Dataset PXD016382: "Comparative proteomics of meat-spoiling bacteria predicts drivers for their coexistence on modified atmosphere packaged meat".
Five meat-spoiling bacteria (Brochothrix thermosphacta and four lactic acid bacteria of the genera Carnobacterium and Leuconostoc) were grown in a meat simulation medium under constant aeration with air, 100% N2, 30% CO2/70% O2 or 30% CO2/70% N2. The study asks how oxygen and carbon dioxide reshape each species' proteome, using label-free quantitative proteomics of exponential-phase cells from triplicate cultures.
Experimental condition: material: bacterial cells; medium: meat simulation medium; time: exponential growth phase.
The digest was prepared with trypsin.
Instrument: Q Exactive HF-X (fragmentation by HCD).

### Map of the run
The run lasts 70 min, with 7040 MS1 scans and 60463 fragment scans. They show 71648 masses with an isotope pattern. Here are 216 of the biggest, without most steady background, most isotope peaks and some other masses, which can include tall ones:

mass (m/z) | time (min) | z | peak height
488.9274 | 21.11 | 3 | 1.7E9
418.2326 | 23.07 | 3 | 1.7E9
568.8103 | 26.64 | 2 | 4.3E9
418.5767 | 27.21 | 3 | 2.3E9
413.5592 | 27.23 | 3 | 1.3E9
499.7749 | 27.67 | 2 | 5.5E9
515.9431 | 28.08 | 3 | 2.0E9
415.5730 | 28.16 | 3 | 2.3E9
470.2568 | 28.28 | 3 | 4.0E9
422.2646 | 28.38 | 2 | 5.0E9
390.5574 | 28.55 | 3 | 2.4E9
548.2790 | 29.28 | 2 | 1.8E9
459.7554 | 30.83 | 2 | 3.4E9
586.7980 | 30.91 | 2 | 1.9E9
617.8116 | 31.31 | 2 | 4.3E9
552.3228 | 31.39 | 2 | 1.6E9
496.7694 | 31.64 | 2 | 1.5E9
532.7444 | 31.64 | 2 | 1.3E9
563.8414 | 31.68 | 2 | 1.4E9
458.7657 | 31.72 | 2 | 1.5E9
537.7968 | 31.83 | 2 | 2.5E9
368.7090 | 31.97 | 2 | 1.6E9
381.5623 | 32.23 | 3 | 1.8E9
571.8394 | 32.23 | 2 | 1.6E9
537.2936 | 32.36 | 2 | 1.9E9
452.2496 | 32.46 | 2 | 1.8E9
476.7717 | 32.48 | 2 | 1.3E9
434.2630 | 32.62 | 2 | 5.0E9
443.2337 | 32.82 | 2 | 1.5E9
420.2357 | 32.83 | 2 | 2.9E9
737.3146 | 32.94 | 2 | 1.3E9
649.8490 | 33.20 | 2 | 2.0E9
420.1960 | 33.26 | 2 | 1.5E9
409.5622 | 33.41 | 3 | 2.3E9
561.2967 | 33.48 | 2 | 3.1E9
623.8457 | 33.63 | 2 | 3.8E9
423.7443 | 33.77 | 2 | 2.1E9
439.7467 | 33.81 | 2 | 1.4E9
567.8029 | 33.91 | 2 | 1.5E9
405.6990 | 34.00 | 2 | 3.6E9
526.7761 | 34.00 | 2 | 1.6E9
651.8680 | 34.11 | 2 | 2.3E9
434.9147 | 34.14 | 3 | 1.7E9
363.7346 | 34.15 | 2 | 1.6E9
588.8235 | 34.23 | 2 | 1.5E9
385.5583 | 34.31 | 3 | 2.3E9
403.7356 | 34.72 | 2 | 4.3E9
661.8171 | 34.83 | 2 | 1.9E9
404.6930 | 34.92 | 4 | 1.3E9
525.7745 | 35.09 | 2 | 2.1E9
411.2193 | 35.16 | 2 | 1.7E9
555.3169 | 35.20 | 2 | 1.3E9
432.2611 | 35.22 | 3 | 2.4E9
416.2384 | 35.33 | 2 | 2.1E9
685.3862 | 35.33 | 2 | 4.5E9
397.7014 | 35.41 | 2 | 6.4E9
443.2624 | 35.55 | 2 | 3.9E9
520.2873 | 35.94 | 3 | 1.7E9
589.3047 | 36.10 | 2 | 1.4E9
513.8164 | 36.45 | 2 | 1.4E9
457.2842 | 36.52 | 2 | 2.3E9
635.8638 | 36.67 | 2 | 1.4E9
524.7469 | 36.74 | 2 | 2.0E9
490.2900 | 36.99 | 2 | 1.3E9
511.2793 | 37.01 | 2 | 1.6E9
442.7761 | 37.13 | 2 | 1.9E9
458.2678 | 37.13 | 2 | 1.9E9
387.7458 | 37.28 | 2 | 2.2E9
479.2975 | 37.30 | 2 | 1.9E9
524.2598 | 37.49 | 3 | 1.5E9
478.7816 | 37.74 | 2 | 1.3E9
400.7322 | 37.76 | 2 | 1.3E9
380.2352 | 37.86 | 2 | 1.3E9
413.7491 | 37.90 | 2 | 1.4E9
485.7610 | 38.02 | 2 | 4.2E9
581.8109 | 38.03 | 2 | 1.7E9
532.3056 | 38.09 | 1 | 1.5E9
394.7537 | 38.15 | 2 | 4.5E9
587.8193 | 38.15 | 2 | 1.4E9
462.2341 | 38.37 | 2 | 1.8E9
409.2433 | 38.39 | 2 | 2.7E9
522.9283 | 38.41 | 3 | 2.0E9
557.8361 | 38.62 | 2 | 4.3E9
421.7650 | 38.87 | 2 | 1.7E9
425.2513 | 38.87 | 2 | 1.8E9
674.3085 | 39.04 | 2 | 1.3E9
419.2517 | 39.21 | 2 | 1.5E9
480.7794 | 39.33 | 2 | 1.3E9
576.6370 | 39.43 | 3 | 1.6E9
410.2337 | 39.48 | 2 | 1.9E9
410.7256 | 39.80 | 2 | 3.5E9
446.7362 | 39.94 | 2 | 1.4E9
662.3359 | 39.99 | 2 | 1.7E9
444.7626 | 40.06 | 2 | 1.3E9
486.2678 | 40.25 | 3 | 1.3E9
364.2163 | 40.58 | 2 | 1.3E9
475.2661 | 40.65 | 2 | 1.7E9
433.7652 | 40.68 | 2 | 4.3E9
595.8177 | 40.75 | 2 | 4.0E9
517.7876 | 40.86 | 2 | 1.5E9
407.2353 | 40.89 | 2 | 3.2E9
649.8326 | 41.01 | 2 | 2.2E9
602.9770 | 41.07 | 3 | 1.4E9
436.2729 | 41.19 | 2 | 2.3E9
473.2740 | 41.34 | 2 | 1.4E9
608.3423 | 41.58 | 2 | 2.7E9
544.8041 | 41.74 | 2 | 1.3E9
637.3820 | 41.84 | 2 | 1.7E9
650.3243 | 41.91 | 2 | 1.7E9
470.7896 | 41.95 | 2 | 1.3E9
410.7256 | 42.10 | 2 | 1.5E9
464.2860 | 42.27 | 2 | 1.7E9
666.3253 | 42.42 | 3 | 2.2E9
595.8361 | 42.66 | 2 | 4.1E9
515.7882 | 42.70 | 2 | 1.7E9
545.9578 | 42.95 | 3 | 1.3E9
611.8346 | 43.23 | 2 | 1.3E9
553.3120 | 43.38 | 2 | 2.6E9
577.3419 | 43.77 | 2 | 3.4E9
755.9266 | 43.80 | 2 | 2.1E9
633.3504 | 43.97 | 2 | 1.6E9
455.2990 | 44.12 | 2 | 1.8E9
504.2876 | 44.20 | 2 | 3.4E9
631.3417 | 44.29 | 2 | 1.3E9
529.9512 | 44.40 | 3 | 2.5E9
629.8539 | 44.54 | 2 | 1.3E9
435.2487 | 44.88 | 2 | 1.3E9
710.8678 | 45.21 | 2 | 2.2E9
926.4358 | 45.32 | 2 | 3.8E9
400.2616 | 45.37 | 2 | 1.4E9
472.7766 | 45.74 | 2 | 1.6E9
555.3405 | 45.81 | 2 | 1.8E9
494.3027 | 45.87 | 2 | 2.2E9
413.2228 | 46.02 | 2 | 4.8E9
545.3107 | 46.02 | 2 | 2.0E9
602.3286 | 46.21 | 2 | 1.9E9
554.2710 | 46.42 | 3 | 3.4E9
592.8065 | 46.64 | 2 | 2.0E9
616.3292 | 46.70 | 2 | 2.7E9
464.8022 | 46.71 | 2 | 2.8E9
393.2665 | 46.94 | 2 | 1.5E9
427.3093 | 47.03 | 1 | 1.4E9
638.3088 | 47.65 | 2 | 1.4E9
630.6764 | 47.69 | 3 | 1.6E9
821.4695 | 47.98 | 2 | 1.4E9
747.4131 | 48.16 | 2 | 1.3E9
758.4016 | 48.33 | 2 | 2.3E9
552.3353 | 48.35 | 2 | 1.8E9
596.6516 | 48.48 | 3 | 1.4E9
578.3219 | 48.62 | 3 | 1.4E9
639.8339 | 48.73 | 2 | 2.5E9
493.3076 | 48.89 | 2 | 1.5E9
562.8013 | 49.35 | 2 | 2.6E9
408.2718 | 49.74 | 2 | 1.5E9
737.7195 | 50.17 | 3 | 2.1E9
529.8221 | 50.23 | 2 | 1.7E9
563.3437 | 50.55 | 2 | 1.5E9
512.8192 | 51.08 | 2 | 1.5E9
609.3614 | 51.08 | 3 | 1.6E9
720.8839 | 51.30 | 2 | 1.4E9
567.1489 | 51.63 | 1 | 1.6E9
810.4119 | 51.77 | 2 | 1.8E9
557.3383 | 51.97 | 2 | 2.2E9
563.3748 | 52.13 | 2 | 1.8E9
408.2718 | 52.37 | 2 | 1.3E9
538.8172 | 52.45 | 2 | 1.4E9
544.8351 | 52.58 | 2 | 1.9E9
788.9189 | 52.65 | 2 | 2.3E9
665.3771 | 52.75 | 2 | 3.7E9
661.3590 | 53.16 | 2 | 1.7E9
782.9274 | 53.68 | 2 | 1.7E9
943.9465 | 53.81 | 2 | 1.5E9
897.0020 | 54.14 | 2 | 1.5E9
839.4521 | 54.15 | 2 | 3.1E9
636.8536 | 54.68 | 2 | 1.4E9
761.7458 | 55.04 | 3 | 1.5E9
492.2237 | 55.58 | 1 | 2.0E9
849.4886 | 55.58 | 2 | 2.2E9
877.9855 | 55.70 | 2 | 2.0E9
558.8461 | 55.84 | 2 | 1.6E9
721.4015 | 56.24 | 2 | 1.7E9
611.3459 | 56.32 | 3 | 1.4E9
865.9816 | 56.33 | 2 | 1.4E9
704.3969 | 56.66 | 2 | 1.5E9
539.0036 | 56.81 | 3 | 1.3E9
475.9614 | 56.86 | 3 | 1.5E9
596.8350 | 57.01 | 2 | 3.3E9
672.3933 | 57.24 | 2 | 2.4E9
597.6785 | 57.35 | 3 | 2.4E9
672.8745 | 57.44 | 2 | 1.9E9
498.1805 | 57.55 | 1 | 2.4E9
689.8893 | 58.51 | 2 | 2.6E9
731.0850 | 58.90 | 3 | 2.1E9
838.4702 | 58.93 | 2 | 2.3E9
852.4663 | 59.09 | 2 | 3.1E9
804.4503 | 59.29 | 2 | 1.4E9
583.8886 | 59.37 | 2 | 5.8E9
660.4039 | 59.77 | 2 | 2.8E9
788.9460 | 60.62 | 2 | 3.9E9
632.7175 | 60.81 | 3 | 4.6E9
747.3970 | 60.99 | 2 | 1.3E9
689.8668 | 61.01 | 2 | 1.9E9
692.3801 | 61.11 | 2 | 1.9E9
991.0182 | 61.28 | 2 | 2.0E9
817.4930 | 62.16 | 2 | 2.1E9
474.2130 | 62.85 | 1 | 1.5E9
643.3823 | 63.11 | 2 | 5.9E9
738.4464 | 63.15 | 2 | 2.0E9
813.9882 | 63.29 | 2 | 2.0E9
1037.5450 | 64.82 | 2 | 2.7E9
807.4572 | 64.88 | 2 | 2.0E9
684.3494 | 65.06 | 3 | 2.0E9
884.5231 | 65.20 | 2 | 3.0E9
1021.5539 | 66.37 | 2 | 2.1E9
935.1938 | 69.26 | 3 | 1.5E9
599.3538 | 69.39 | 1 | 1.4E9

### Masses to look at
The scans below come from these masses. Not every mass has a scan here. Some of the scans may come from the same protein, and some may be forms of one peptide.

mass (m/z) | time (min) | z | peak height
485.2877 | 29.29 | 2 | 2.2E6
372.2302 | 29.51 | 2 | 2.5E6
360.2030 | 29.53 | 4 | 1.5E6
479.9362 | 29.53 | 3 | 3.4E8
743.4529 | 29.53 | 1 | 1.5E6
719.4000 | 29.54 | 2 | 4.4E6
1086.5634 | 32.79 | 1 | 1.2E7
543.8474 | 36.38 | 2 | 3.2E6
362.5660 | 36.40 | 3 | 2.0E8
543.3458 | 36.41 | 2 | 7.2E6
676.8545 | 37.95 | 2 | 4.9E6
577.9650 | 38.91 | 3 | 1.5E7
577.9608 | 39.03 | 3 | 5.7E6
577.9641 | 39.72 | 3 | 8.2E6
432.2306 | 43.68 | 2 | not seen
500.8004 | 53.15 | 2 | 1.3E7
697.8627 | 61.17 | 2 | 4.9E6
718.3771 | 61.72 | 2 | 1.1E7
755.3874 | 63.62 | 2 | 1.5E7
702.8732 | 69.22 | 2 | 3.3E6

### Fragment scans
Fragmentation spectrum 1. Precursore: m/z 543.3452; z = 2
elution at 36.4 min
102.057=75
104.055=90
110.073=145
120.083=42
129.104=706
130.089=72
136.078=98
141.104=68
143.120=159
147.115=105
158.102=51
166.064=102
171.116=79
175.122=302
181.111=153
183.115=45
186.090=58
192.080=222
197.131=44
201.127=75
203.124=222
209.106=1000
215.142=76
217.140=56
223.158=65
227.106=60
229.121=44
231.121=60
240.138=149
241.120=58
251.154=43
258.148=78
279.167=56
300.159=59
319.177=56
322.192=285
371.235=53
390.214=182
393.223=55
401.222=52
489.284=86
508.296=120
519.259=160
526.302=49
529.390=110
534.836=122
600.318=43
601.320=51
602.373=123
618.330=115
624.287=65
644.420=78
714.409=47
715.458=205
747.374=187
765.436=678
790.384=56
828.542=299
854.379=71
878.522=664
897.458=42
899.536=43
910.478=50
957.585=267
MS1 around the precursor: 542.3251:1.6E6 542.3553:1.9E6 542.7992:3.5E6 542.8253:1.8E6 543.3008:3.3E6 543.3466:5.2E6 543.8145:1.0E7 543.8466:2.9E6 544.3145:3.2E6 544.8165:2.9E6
Ion assignments: Imm-E at 102.057; y1 at 175.122; b2-H2O at 240.138; b2-NH3 at 241.120; b2 at 258.148; int(IAD) at 300.159; b3 at 371.235; y4 at 529.390; precursor-NH3++ at 534.836; y5 at 644.420; y6 at 715.458; y7 at 828.542; y8 at 957.585
First choice: KEIADILKR
Estimated probability: 98%

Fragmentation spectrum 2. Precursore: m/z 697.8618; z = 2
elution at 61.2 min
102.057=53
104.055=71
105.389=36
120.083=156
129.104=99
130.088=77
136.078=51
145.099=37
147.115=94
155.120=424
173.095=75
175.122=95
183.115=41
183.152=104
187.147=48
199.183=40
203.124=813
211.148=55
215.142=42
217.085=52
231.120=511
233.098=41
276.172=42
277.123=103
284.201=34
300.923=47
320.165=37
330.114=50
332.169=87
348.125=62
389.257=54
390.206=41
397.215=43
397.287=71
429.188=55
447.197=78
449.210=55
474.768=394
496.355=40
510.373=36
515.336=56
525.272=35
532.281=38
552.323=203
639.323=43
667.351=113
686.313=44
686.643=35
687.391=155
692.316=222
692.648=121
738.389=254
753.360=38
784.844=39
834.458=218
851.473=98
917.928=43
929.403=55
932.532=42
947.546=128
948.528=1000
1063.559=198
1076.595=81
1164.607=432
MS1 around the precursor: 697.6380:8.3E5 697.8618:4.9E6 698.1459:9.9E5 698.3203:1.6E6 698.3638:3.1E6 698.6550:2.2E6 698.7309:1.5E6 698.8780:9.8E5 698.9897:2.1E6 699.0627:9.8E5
Ion assignments: no assignments
First choice: no reliable match

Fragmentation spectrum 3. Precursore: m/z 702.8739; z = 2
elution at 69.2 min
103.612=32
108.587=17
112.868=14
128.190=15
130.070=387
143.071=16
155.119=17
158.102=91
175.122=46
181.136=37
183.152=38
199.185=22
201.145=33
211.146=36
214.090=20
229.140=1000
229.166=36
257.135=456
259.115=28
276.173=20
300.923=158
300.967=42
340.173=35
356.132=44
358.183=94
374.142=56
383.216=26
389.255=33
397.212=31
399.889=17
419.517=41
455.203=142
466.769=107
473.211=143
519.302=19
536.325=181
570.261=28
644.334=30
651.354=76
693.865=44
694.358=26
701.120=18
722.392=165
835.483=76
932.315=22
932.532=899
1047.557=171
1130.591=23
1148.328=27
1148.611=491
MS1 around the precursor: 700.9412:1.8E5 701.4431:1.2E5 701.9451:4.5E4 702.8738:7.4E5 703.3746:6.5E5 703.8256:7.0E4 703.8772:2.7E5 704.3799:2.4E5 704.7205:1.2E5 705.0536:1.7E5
Ion assignments: y1 at 175.122; int(PI-CO) at 183.152; int(PI) at 211.146; a2 at 229.140; b2 at 257.135; y2 at 276.173; b3-H2O at 340.173; b3 at 358.183; y3 at 389.255; int(DPIA) at 397.212; b4-H2O at 455.203; y8++ at 466.769; b4 at 473.211; y4-NH3 at 519.302; y4 at 536.325; b5 at 570.261; y5 at 651.354; precursor-H2O++ at 693.865; precursor-NH3++ at 694.358; y6 at 722.392; y7 at 835.483; y8 at 932.532; y9 at 1047.557; y10-H2O at 1130.591; y10 at 1148.611
First choice: [Delta:H(2)C(2)]-VMTDPIADFLTR
Estimated probability: 80%

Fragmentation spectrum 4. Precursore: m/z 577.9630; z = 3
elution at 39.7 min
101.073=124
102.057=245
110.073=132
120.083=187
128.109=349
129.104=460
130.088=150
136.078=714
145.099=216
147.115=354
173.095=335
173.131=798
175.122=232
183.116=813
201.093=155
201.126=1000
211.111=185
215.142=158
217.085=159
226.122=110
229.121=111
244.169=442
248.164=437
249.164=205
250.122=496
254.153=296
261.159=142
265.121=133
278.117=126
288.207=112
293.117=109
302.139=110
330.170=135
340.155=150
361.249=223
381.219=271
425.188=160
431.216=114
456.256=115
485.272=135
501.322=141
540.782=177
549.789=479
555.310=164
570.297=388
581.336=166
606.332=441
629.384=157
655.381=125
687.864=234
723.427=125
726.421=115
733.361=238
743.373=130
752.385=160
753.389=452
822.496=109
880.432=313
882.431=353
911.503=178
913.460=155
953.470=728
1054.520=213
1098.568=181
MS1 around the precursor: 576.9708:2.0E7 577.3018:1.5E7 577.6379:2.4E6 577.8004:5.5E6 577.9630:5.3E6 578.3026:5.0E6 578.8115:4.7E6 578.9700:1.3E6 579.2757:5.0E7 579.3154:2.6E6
Ion assignments: Imm-Q at 101.073; a1 at 102.057; Imm-Y at 136.078; y1 at 175.122; a2 at 201.126; b2-H2O at 211.111; b2 at 229.121; y2 at 288.207; a3 at 330.170; b3-H2O at 340.155; y4 at 501.322; y9-H2O++ at 540.782; y9++ at 549.789; y10++ at 606.332; y5 at 629.384; y11++ at 687.864; y12++ at 752.385; y9 at 1098.568
First choice: EVEYIED[Dehydrated]DKQNVIR
Estimated probability: 40%
Could also be: EVEYIEDD[Dehydrated]KQNVIR (40%); EVEYIE[Dehydrated]DDKQNVIR (5%)

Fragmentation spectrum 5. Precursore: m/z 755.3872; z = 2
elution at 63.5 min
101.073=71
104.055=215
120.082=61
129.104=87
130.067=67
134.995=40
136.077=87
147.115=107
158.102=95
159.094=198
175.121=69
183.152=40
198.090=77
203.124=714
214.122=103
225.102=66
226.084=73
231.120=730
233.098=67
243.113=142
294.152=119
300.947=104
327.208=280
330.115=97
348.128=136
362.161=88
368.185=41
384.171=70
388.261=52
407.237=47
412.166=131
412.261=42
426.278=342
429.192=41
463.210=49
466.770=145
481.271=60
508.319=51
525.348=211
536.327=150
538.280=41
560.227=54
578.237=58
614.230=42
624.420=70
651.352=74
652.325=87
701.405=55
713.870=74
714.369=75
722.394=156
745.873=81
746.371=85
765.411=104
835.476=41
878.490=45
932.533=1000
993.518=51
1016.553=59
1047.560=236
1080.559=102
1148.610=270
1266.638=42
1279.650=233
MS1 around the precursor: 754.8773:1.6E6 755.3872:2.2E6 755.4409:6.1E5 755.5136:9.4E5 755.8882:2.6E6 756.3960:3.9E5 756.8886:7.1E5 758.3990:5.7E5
Ion assignments: Imm-M at 104.055; Imm-F at 120.082; y1 at 175.121; a2 at 203.124; b2 at 231.120; int(MT) at 233.098; int(MTD-H2O) at 330.115; int(MTD) at 348.128; b3 at 362.161; b4 at 463.210; y8++ at 466.770; y4 at 536.327; b5-H2O at 560.227; b5 at 578.237; y5 at 651.352; y6 at 722.394; precursor-H2O++ at 746.371; y7 at 835.476; y8 at 932.533; y9 at 1047.560; y10 at 1148.610; y11 at 1279.650
First choice: MVMTDPIADFLTR
Estimated probability: 99%
Likely also present: QNWSDILNMLM[Oxidation]K, charge 2, m/z 754.88; its peaks: y1 at 147.115; b2 at 243.113; y2 at 294.152; y3 at 407.237; b3 at 429.192; y4 at 538.280; y5 at 652.325; y6 at 765.411; y7 at 878.490; y8 at 993.518; y9 at 1080.559; y10 at 1266.638

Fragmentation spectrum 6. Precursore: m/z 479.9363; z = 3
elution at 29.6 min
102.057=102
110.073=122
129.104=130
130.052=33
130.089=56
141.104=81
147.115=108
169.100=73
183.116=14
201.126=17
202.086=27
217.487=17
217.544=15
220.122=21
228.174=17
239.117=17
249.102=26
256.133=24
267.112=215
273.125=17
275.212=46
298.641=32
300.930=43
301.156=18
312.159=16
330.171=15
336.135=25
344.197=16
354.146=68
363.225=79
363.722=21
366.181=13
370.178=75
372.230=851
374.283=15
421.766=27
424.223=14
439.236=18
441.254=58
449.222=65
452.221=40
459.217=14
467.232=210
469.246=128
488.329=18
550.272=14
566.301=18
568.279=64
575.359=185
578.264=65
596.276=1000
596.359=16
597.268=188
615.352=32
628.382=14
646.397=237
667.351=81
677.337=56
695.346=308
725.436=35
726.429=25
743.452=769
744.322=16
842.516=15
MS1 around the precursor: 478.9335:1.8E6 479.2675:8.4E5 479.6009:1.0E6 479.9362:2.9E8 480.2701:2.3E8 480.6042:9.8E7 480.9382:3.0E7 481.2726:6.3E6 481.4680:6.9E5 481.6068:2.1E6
Ion assignments: Imm-E at 102.057; Imm-H at 110.073; y1-H2O at 129.104; y1-NH3 at 130.089; int(PA-CO) at 141.104; y1 at 147.115; int(PA) at 169.100; int(SL-H2O) at 183.116; int(SL) at 201.126; int(SN) at 202.086; int(VK) at 228.174; a2 at 239.117; b2-H2O at 249.102; int(PAS) at 256.133; b2 at 267.112; int(ASN) at 273.125; y2 at 275.212; b5++ at 298.641; int(SNV) at 301.156; int(ESL-H2O) at 312.159; int(ESL) at 330.171; b3-H2O at 336.135; b3 at 354.146; y7-H2O++ at 363.225; int(PASN) at 370.178; y7++ at 372.230; y3 at 374.283; y8++ at 421.766; a4 at 439.236; b4-H2O at 449.222; int(ESLE) at 459.217; b4 at 467.232; int(PASNV) at 469.246; y4 at 488.329; a5 at 568.279; y5 at 575.359; b5-H2O at 578.264; b5 at 596.276; y6-H2O at 628.382; y6 at 646.397; a6 at 667.351; b6-H2O at 677.337; b6 at 695.346; y7-H2O at 725.436; y7-NH3 at 726.429; y7 at 743.452; y8 at 842.516
First choice: HESLEVPASNVKK
Estimated probability: 99%

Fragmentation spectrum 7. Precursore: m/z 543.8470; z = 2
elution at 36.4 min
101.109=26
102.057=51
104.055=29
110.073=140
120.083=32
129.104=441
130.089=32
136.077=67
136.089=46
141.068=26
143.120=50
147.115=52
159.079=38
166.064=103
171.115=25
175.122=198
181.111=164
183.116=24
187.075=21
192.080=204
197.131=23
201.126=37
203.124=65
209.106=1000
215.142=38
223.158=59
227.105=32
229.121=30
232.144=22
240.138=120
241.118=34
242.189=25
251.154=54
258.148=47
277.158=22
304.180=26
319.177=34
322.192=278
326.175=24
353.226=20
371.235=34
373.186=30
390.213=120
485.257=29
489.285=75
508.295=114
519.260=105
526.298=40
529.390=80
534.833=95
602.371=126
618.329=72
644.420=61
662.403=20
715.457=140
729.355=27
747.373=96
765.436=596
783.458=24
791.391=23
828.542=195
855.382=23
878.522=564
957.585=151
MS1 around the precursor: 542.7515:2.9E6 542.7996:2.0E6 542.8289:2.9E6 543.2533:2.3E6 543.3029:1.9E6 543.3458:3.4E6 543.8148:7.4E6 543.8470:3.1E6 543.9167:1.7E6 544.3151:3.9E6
Ion assignments: a1 at 101.109; Imm-E at 102.057; y1 at 175.122; b2-H2O at 240.138; b2-NH3 at 241.118; b2 at 258.148; b3-H2O at 353.226; b3 at 371.235; y4 at 529.390; precursor-NH3++ at 534.833; y5 at 644.420; y6 at 715.457; y7 at 828.542; y8 at 957.585
First choice: KEIADILKR at M+1
Estimated probability: 95%

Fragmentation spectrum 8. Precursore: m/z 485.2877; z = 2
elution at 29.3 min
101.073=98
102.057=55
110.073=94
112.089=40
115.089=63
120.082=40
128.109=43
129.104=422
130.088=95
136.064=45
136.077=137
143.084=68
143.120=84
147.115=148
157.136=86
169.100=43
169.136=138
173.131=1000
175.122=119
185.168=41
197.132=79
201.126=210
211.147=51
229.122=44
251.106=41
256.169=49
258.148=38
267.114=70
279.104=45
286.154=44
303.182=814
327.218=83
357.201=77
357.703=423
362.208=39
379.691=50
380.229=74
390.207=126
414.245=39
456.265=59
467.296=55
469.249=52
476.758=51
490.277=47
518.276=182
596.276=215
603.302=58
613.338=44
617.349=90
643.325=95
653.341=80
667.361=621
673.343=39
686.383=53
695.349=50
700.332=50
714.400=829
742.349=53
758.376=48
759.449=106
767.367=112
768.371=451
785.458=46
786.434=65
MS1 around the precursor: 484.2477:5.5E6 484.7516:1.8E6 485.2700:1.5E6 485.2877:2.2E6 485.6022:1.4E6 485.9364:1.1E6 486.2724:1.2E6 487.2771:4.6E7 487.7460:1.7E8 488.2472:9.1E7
Ion assignments: Imm-Q at 101.073; Imm-R-NH3 at 112.089; a2 at 115.089; b2 at 143.084; y1 at 175.122; b3 at 256.169; y6++ at 357.703; y7++ at 414.245; y4 at 518.276; y5 at 617.349; y6 at 714.400
First choice: AAIPVQQSR
Estimated probability: 90%

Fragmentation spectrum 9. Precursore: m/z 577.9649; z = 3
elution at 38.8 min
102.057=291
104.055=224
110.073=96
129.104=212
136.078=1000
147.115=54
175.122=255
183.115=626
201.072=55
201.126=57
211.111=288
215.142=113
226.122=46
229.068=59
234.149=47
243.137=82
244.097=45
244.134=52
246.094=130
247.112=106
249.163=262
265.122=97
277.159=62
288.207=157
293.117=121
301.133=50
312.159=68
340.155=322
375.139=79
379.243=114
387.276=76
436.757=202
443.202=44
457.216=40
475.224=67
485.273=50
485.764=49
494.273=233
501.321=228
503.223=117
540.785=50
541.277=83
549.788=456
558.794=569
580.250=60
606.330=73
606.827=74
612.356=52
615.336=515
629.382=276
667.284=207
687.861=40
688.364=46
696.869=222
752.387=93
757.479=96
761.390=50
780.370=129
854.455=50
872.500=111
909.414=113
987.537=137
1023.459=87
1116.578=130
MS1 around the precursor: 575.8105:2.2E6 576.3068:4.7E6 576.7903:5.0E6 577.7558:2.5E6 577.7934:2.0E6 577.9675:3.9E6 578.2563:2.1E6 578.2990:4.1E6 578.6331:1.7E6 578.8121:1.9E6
Ion assignments: a1 at 102.057; Imm-Y at 136.078; y1 at 175.122; a2 at 201.126; b2-H2O at 211.111; int(IE-CO) at 215.142; int(IE) at 243.137; int(DK) at 244.134; int(YI-CO) at 249.163; int(YI) at 277.159; y2 at 288.207; a3 at 312.159; b3 at 340.155; y6++ at 379.243; y3 at 387.276; y7++ at 436.757; a4 at 475.224; y8++ at 494.273; y4 at 501.321; b4 at 503.223; y9-H2O++ at 549.788; y9++ at 558.794; y10-H2O++ at 606.330; y10-NH3++ at 606.827; y5-NH3 at 612.356; y10++ at 615.336; y5 at 629.382; y11-H2O++ at 687.861; y11-H2O++ 13C at 688.364; y11++ at 696.869; y12++ at 752.387; y6 at 757.479; y7 at 872.500; y8 at 987.537; y9 at 1116.578
First choice: EVE[Dehydrated]YIEDDKQNVIR
Estimated probability: 55%
Could also be: E[Dehydrated]VEYIEDDKQNVIR (35%)

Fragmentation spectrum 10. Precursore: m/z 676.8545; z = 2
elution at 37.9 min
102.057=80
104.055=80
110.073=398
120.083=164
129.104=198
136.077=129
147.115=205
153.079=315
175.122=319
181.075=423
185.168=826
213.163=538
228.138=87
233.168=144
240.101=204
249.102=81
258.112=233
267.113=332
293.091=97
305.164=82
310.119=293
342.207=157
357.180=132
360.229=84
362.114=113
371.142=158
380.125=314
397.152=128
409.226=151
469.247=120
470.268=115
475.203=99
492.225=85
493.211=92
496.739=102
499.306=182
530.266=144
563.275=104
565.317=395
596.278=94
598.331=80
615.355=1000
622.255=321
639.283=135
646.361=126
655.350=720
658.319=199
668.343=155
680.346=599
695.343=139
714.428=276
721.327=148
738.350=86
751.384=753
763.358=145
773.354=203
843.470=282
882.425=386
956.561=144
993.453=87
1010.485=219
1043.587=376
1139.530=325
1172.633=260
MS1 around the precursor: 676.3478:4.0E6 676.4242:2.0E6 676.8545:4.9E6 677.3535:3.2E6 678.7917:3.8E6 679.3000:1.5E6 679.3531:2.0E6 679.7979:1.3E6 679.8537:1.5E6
Ion assignments: Imm-E at 102.057; Imm-H at 110.073; y1-H2O at 129.104; y1 at 147.115; a1 at 153.079; b1 at 181.075; b2 at 310.119; int(LEV) at 342.207; y3 at 360.229; b3 at 397.152; int(PASNV) at 469.247; y9-NH3++ at 470.268; b4-H2O at 492.225; y6-NH3 at 598.331; y6 at 615.355; b5 at 639.283; precursor-NH3++ at 668.343; y7 at 714.428; b6 at 738.350; y8 at 843.470; y9 at 956.561; y10 at 1043.587; y11 at 1172.633
First choice: [Carbamyl]-HESLEVPASNVK
Estimated probability: 90%

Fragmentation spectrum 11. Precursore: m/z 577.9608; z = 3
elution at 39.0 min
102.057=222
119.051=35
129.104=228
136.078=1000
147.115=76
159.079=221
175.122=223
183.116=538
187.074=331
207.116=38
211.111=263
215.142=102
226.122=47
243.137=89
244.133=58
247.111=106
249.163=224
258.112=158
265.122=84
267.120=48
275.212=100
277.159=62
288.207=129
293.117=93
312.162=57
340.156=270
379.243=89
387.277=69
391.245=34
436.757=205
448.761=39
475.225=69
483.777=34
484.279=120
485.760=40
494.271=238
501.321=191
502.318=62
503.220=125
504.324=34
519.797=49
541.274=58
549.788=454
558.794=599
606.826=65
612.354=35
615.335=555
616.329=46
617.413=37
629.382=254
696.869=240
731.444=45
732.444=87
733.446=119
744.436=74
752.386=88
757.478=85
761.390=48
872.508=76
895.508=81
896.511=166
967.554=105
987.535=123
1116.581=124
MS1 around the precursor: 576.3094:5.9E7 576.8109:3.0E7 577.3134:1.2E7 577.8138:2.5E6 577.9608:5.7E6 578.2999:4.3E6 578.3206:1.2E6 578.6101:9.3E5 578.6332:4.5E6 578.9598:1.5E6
Ion assignments: a1 at 102.057; Imm-Y at 136.078; y1 at 175.122; b2-H2O at 211.111; int(IE-CO) at 215.142; int(IE) at 243.137; int(DK) at 244.133; int(YI-CO) at 249.163; int(YI) at 277.159; y2 at 288.207; a3 at 312.162; b3 at 340.156; y6++ at 379.243; y3 at 387.277; y7++ at 436.757; a4 at 475.225; y8-NH3++ at 485.760; y8++ at 494.271; y4 at 501.321; b4 at 503.220; y9-H2O++ at 549.788; y9++ at 558.794; y10-NH3++ at 606.826; y5-NH3 at 612.354; y10++ at 615.335; y5 at 629.382; y11++ at 696.869; y12++ at 752.386; y6 at 757.478; y7 at 872.508; y8 at 987.535; y9 at 1116.581
First choice: EVE[Dehydrated]YIEDDKQNVIR
Estimated probability: 55%
Could also be: E[Dehydrated]VEYIEDDKQNVIR (35%)

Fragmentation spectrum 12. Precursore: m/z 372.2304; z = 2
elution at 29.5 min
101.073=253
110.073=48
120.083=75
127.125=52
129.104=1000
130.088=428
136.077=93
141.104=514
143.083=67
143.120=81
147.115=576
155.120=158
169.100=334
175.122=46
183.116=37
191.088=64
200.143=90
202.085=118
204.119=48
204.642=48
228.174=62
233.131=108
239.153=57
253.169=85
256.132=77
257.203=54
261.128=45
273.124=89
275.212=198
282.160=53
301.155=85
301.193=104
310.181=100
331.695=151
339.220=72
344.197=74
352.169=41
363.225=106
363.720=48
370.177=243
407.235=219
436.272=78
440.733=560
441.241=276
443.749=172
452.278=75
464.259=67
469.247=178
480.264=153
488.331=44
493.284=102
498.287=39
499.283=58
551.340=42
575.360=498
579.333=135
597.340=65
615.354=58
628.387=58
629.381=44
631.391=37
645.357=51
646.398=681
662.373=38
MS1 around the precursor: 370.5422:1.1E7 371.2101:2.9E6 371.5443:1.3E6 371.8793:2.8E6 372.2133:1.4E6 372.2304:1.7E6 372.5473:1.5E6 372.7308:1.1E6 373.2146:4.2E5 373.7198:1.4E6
Relative to scan 6, this peptide measures about 694.34 Da lighter. The two peak together, so the shorter may have broken off the longer in the ion source. Recurring here: that scan's y1, y2, y4, y5 and y6.
Ion assignments: y1-H2O at 129.104; y1-NH3 at 130.088; a2 at 141.104; y1 at 147.115; b2 at 169.100; int(SN) at 202.085; int(VK) at 228.174; b3 at 256.132; y2-H2O at 257.203; int(ASN) at 273.124; y2 at 275.212; int(SNV) at 301.155; b4-H2O at 352.169; precursor-H2O++ at 363.225; precursor-NH3++ at 363.720; b4 at 370.177; b5 at 469.247; y4 at 488.331; y5 at 575.360; b6-H2O at 579.333; b6 at 597.340; y6-H2O at 628.387; y6 at 646.398
First choice: PASNVKK
Estimated probability: 99%

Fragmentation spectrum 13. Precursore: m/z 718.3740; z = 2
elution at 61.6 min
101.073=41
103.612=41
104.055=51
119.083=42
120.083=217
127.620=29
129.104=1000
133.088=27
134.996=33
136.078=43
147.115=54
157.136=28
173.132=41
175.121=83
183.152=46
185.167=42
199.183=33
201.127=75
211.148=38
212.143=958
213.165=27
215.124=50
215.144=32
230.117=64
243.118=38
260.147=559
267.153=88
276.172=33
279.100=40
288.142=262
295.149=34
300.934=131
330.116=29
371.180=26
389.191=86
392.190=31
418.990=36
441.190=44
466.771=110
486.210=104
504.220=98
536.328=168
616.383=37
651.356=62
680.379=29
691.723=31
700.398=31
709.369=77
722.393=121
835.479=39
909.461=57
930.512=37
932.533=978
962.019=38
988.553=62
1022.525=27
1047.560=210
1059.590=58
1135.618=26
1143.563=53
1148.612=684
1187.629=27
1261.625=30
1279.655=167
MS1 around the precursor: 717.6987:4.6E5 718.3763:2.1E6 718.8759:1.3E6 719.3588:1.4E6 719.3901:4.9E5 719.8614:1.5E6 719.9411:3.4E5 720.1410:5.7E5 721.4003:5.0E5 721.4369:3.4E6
Against scan 5, this peptide measures about 74.03 Da lighter. Recurring here: that scan's y5, y6, y7, y8, y8++, y9, y10 and y11. Shifted by that mass: that scan's b3 to 288.142 (b2 here), b4 to 389.191 (b3 here), b5 to 504.220 (b4 here).
Ion assignments: Imm-M at 104.055; Imm-F at 120.083; a1 at 129.104; y1 at 175.121; int(PI-CO) at 183.152; int(PI) at 211.148; int(LT) at 215.144; a2 at 260.147; y2 at 276.172; b2 at 288.142; b3-H2O at 371.180; b3 at 389.191; y8++ at 466.771; b4-H2O at 486.210; b4 at 504.220; y4 at 536.328; y5 at 651.356; precursor-H2O++ at 709.369; y6 at 722.393; y7 at 835.479; y8 at 932.533; y9 at 1047.560; y10 at 1148.612; b11 at 1261.625; y11 at 1279.655
First choice: [Carbamidomethyl]-VMTDPIADFLTR
Estimated probability: 85%

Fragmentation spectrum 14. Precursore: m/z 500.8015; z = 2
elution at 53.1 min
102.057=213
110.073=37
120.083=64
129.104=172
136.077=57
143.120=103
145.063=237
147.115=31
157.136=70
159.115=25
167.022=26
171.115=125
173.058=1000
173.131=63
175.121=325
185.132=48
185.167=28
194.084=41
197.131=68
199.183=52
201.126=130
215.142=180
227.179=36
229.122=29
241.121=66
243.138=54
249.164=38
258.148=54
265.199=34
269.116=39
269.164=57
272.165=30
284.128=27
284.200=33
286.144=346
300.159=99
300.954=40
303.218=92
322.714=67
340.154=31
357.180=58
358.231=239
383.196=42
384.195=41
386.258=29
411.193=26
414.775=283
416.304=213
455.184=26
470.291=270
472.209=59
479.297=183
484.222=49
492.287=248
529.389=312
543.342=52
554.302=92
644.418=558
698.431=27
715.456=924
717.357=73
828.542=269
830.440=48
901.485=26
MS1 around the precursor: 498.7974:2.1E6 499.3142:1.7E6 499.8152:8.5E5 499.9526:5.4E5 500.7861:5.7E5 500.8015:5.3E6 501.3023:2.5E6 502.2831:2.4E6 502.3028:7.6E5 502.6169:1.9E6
Relative to scan 1, this peptide measures about 85.09 Da lighter. The peaks in common include that scan's y1, y4, y5, y6 and y7. Moved by the same mass: scan 1's b2 to 173.058 (b1 here), b3 to 286.144 (b2 here).
Ion assignments: Imm-E at 102.057; a1 at 145.063; int(IA-CO) at 157.136; b1 at 173.058; y1 at 175.121; int(IA) at 185.132; int(IL-CO) at 199.183; int(DI-CO) at 201.126; int(IL) at 227.179; int(DI) at 229.122; a2 at 258.148; y4++ at 265.199; b2 at 286.144; int(IAD) at 300.159; y2 at 303.218; y5++ at 322.714; b3 at 357.180; y6++ at 358.231; y7++ at 414.775; y3 at 416.304; b4 at 472.209; precursor-NH3++ at 492.287; y4 at 529.389; y5 at 644.418; y6-NH3 at 698.431; y6 at 715.456; y7 at 828.542
First choice: [Carbamyl]-EIADILKR
Estimated probability: 90%

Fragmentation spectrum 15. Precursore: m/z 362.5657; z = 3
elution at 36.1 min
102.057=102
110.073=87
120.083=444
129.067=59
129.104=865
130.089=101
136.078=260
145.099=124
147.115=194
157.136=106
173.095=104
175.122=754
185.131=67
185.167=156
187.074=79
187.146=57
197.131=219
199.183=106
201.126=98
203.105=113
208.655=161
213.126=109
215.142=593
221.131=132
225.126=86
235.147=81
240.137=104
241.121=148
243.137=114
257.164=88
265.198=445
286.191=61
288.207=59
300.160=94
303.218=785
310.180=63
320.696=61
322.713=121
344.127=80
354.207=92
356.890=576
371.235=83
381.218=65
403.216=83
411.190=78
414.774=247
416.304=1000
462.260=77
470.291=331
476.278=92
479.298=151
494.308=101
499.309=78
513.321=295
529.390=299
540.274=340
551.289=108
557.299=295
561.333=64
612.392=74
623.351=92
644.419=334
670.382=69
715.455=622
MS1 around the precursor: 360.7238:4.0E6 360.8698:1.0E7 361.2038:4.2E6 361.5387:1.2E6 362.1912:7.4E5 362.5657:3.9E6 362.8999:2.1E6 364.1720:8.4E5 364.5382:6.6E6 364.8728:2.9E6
The same neutral mass as scan 1, in a different charge state and at about the same time. Shared peaks include scan 1's b3, y1, y4, y5 and y6.
Ion assignments: Imm-E at 102.057; int(IA-CO) at 157.136; y1 at 175.122; int(IA) at 185.131; int(AD) at 187.074; y3++ at 208.655; b4-NH3++ at 213.126; int(EI-CO) at 215.142; int(EI-H2O) at 225.126; b2-H2O at 240.137; b2-NH3 at 241.121; int(EI) at 243.137; y4++ at 265.198; y2-NH3 at 286.191; int(IAD) at 300.160; y2 at 303.218; y5++ at 322.713; b3-NH3 at 354.207; precursor-NH3+++ at 356.890; b3 at 371.235; y7++ at 414.774; y3 at 416.304; y8-H2O++ at 470.291; y8++ at 479.298; y4 at 529.390; b5-NH3 at 540.274; b5 at 557.299; y5 at 644.419; b6 at 670.382; y6 at 715.455
First choice: KEIADILKR
Estimated probability: 99%

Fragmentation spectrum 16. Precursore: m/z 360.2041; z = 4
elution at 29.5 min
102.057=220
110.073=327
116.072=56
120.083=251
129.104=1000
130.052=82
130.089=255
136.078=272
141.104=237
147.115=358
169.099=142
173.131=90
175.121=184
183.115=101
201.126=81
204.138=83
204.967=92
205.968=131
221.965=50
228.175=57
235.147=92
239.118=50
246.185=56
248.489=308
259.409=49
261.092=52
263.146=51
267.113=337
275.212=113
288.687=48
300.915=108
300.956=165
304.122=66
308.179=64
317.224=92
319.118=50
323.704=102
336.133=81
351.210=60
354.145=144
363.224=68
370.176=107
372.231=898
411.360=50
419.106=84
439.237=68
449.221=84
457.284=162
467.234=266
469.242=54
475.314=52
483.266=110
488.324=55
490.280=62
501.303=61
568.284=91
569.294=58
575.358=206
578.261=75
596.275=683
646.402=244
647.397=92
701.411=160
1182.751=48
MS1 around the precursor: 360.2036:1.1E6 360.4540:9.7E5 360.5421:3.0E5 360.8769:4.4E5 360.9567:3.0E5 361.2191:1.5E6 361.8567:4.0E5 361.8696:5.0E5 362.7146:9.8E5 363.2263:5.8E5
The same neutral mass as scan 6, at another charge and at about the same time. Shared peaks include scan 6's b4, b5, y1, y2, y4, y5, y6 and y7++.
Ion assignments: Imm-E at 102.057; Imm-H at 110.073; y1-H2O at 129.104; y1-NH3 at 130.089; int(PA-CO) at 141.104; y1 at 147.115; int(PA) at 169.099; int(SL-CO) at 173.131; int(SL-H2O) at 183.115; int(SL) at 201.126; int(VK) at 228.175; a2 at 239.118; y7+++ at 248.489; b2 at 267.113; y2 at 275.212; y6++ at 323.704; b3-H2O at 336.133; b3 at 354.145; y7-H2O++ at 363.224; int(PASN) at 370.176; y7++ at 372.231; a4 at 439.237; b4-H2O at 449.221; b4 at 467.234; y4 at 488.324; a5 at 568.284; y5 at 575.358; b5-H2O at 578.261; b5 at 596.275; y6 at 646.402
First choice: HESLEVPASNVKK
Estimated probability: 99%

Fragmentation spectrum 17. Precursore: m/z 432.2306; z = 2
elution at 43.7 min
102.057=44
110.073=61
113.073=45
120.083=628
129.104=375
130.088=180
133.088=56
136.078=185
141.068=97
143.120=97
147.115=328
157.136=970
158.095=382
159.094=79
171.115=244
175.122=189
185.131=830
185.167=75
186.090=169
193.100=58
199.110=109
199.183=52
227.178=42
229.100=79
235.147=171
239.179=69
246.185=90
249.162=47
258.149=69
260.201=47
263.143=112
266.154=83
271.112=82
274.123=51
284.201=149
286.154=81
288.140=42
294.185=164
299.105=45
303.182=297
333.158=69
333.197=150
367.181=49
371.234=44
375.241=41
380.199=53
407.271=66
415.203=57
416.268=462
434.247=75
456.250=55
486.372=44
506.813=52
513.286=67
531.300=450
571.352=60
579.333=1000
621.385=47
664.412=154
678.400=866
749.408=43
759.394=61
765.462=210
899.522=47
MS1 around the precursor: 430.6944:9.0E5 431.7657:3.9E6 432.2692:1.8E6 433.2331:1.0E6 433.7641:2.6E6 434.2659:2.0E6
Ion assignments: Imm-F at 120.083; y1-H2O at 129.104; y1-NH3 at 130.088; y1 at 147.115; a2 at 158.095; Imm-W at 159.094; b2 at 186.090; y4++ at 266.154; b3 at 333.158; y2 at 333.197; y3 at 434.247; y4-H2O at 513.286; y4 at 531.300; y6 at 749.408
First choice: NAFPTWK
Estimated probability: 99%

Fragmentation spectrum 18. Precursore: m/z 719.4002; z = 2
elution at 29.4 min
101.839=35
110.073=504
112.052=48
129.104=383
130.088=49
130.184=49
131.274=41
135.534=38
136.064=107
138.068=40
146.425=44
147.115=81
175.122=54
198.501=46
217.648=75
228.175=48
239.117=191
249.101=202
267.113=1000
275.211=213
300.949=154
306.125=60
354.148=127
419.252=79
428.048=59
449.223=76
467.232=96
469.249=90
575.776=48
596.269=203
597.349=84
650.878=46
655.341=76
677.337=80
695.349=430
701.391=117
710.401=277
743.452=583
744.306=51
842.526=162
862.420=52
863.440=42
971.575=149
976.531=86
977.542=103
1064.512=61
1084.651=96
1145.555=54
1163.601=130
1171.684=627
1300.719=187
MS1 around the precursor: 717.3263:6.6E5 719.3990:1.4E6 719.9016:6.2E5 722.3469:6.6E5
Same neutral mass as scan 6, at another charge and at about the same time. Recurring here: that scan's b3, b4, b5, b6, y1, y2, y7 and y8.
Ion assignments: Imm-H at 110.073; y1-H2O at 129.104; y1-NH3 at 130.088; y1 at 147.115; int(VK) at 228.175; a2 at 239.117; b2-H2O at 249.101; b2 at 267.113; y2 at 275.211; b3 at 354.148; b4-H2O at 449.223; b4 at 467.232; int(PASNV) at 469.249; b5 at 596.269; b6-H2O at 677.337; b6 at 695.349; precursor-H2O++ at 710.401; y7 at 743.452; y8 at 842.526; b8 at 863.440; y9 at 971.575; b10 at 1064.512; y10 at 1084.651; y11 at 1171.684; y12 at 1300.719
First choice: HESLEVPASNVKK
Estimated probability: 99%

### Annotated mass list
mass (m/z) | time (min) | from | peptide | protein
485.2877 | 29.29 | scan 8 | AAIPVQQSR | murJ
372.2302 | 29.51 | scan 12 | PASNVKK | rpsH
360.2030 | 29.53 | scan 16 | HESLEVPASNVKK | rpsH
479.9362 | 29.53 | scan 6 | HESLEVPASNVKK | rpsH
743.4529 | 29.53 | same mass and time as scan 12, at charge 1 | PASNVKK | rpsH
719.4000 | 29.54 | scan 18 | HESLEVPASNVKK | rpsH
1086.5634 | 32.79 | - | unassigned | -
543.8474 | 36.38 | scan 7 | KEIADILKR at M+1 | rpsH
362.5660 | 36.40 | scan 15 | KEIADILKR | rpsH
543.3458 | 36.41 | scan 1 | KEIADILKR | rpsH
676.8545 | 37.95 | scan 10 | [Carbamyl]-HESLEVPASNVK | rpsH
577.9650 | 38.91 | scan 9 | EVE[Dehydrated]YIEDDKQNVIR (site uncertain) | rpsH
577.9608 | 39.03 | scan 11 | EVE[Dehydrated]YIEDDKQNVIR (site uncertain) | rpsH
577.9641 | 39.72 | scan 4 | EVEYIED[Dehydrated]DKQNVIR (site uncertain) | rpsH
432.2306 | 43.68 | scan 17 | NAFPTWK | Putative aldehyde dehydrogenase AldA (A0A1D2JTI4)
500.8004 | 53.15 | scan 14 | [Carbamyl]-EIADILKR | rpsH
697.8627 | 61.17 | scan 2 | unassigned | -
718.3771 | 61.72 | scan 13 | [Carbamidomethyl]-VMTDPIADFLTR | rpsH
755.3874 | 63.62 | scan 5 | MVMTDPIADFLTR | rpsH
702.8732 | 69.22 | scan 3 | [Delta:H(2)C(2)]-VMTDPIADFLTR (uncertain) | rpsH, if the peptide is right

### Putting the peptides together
- Scans 1, 4, 5, 6, 7, 9, 10, 11, 12, 13, 14, 15, 16 and 18: 8 peptides of Small ribosomal subunit protein uS8 (rpsH, A0A1D2LJB2). These scans cover residues 1-13, 22-42 and 48-61 of its 132 residues. Scan 3 may belong here too.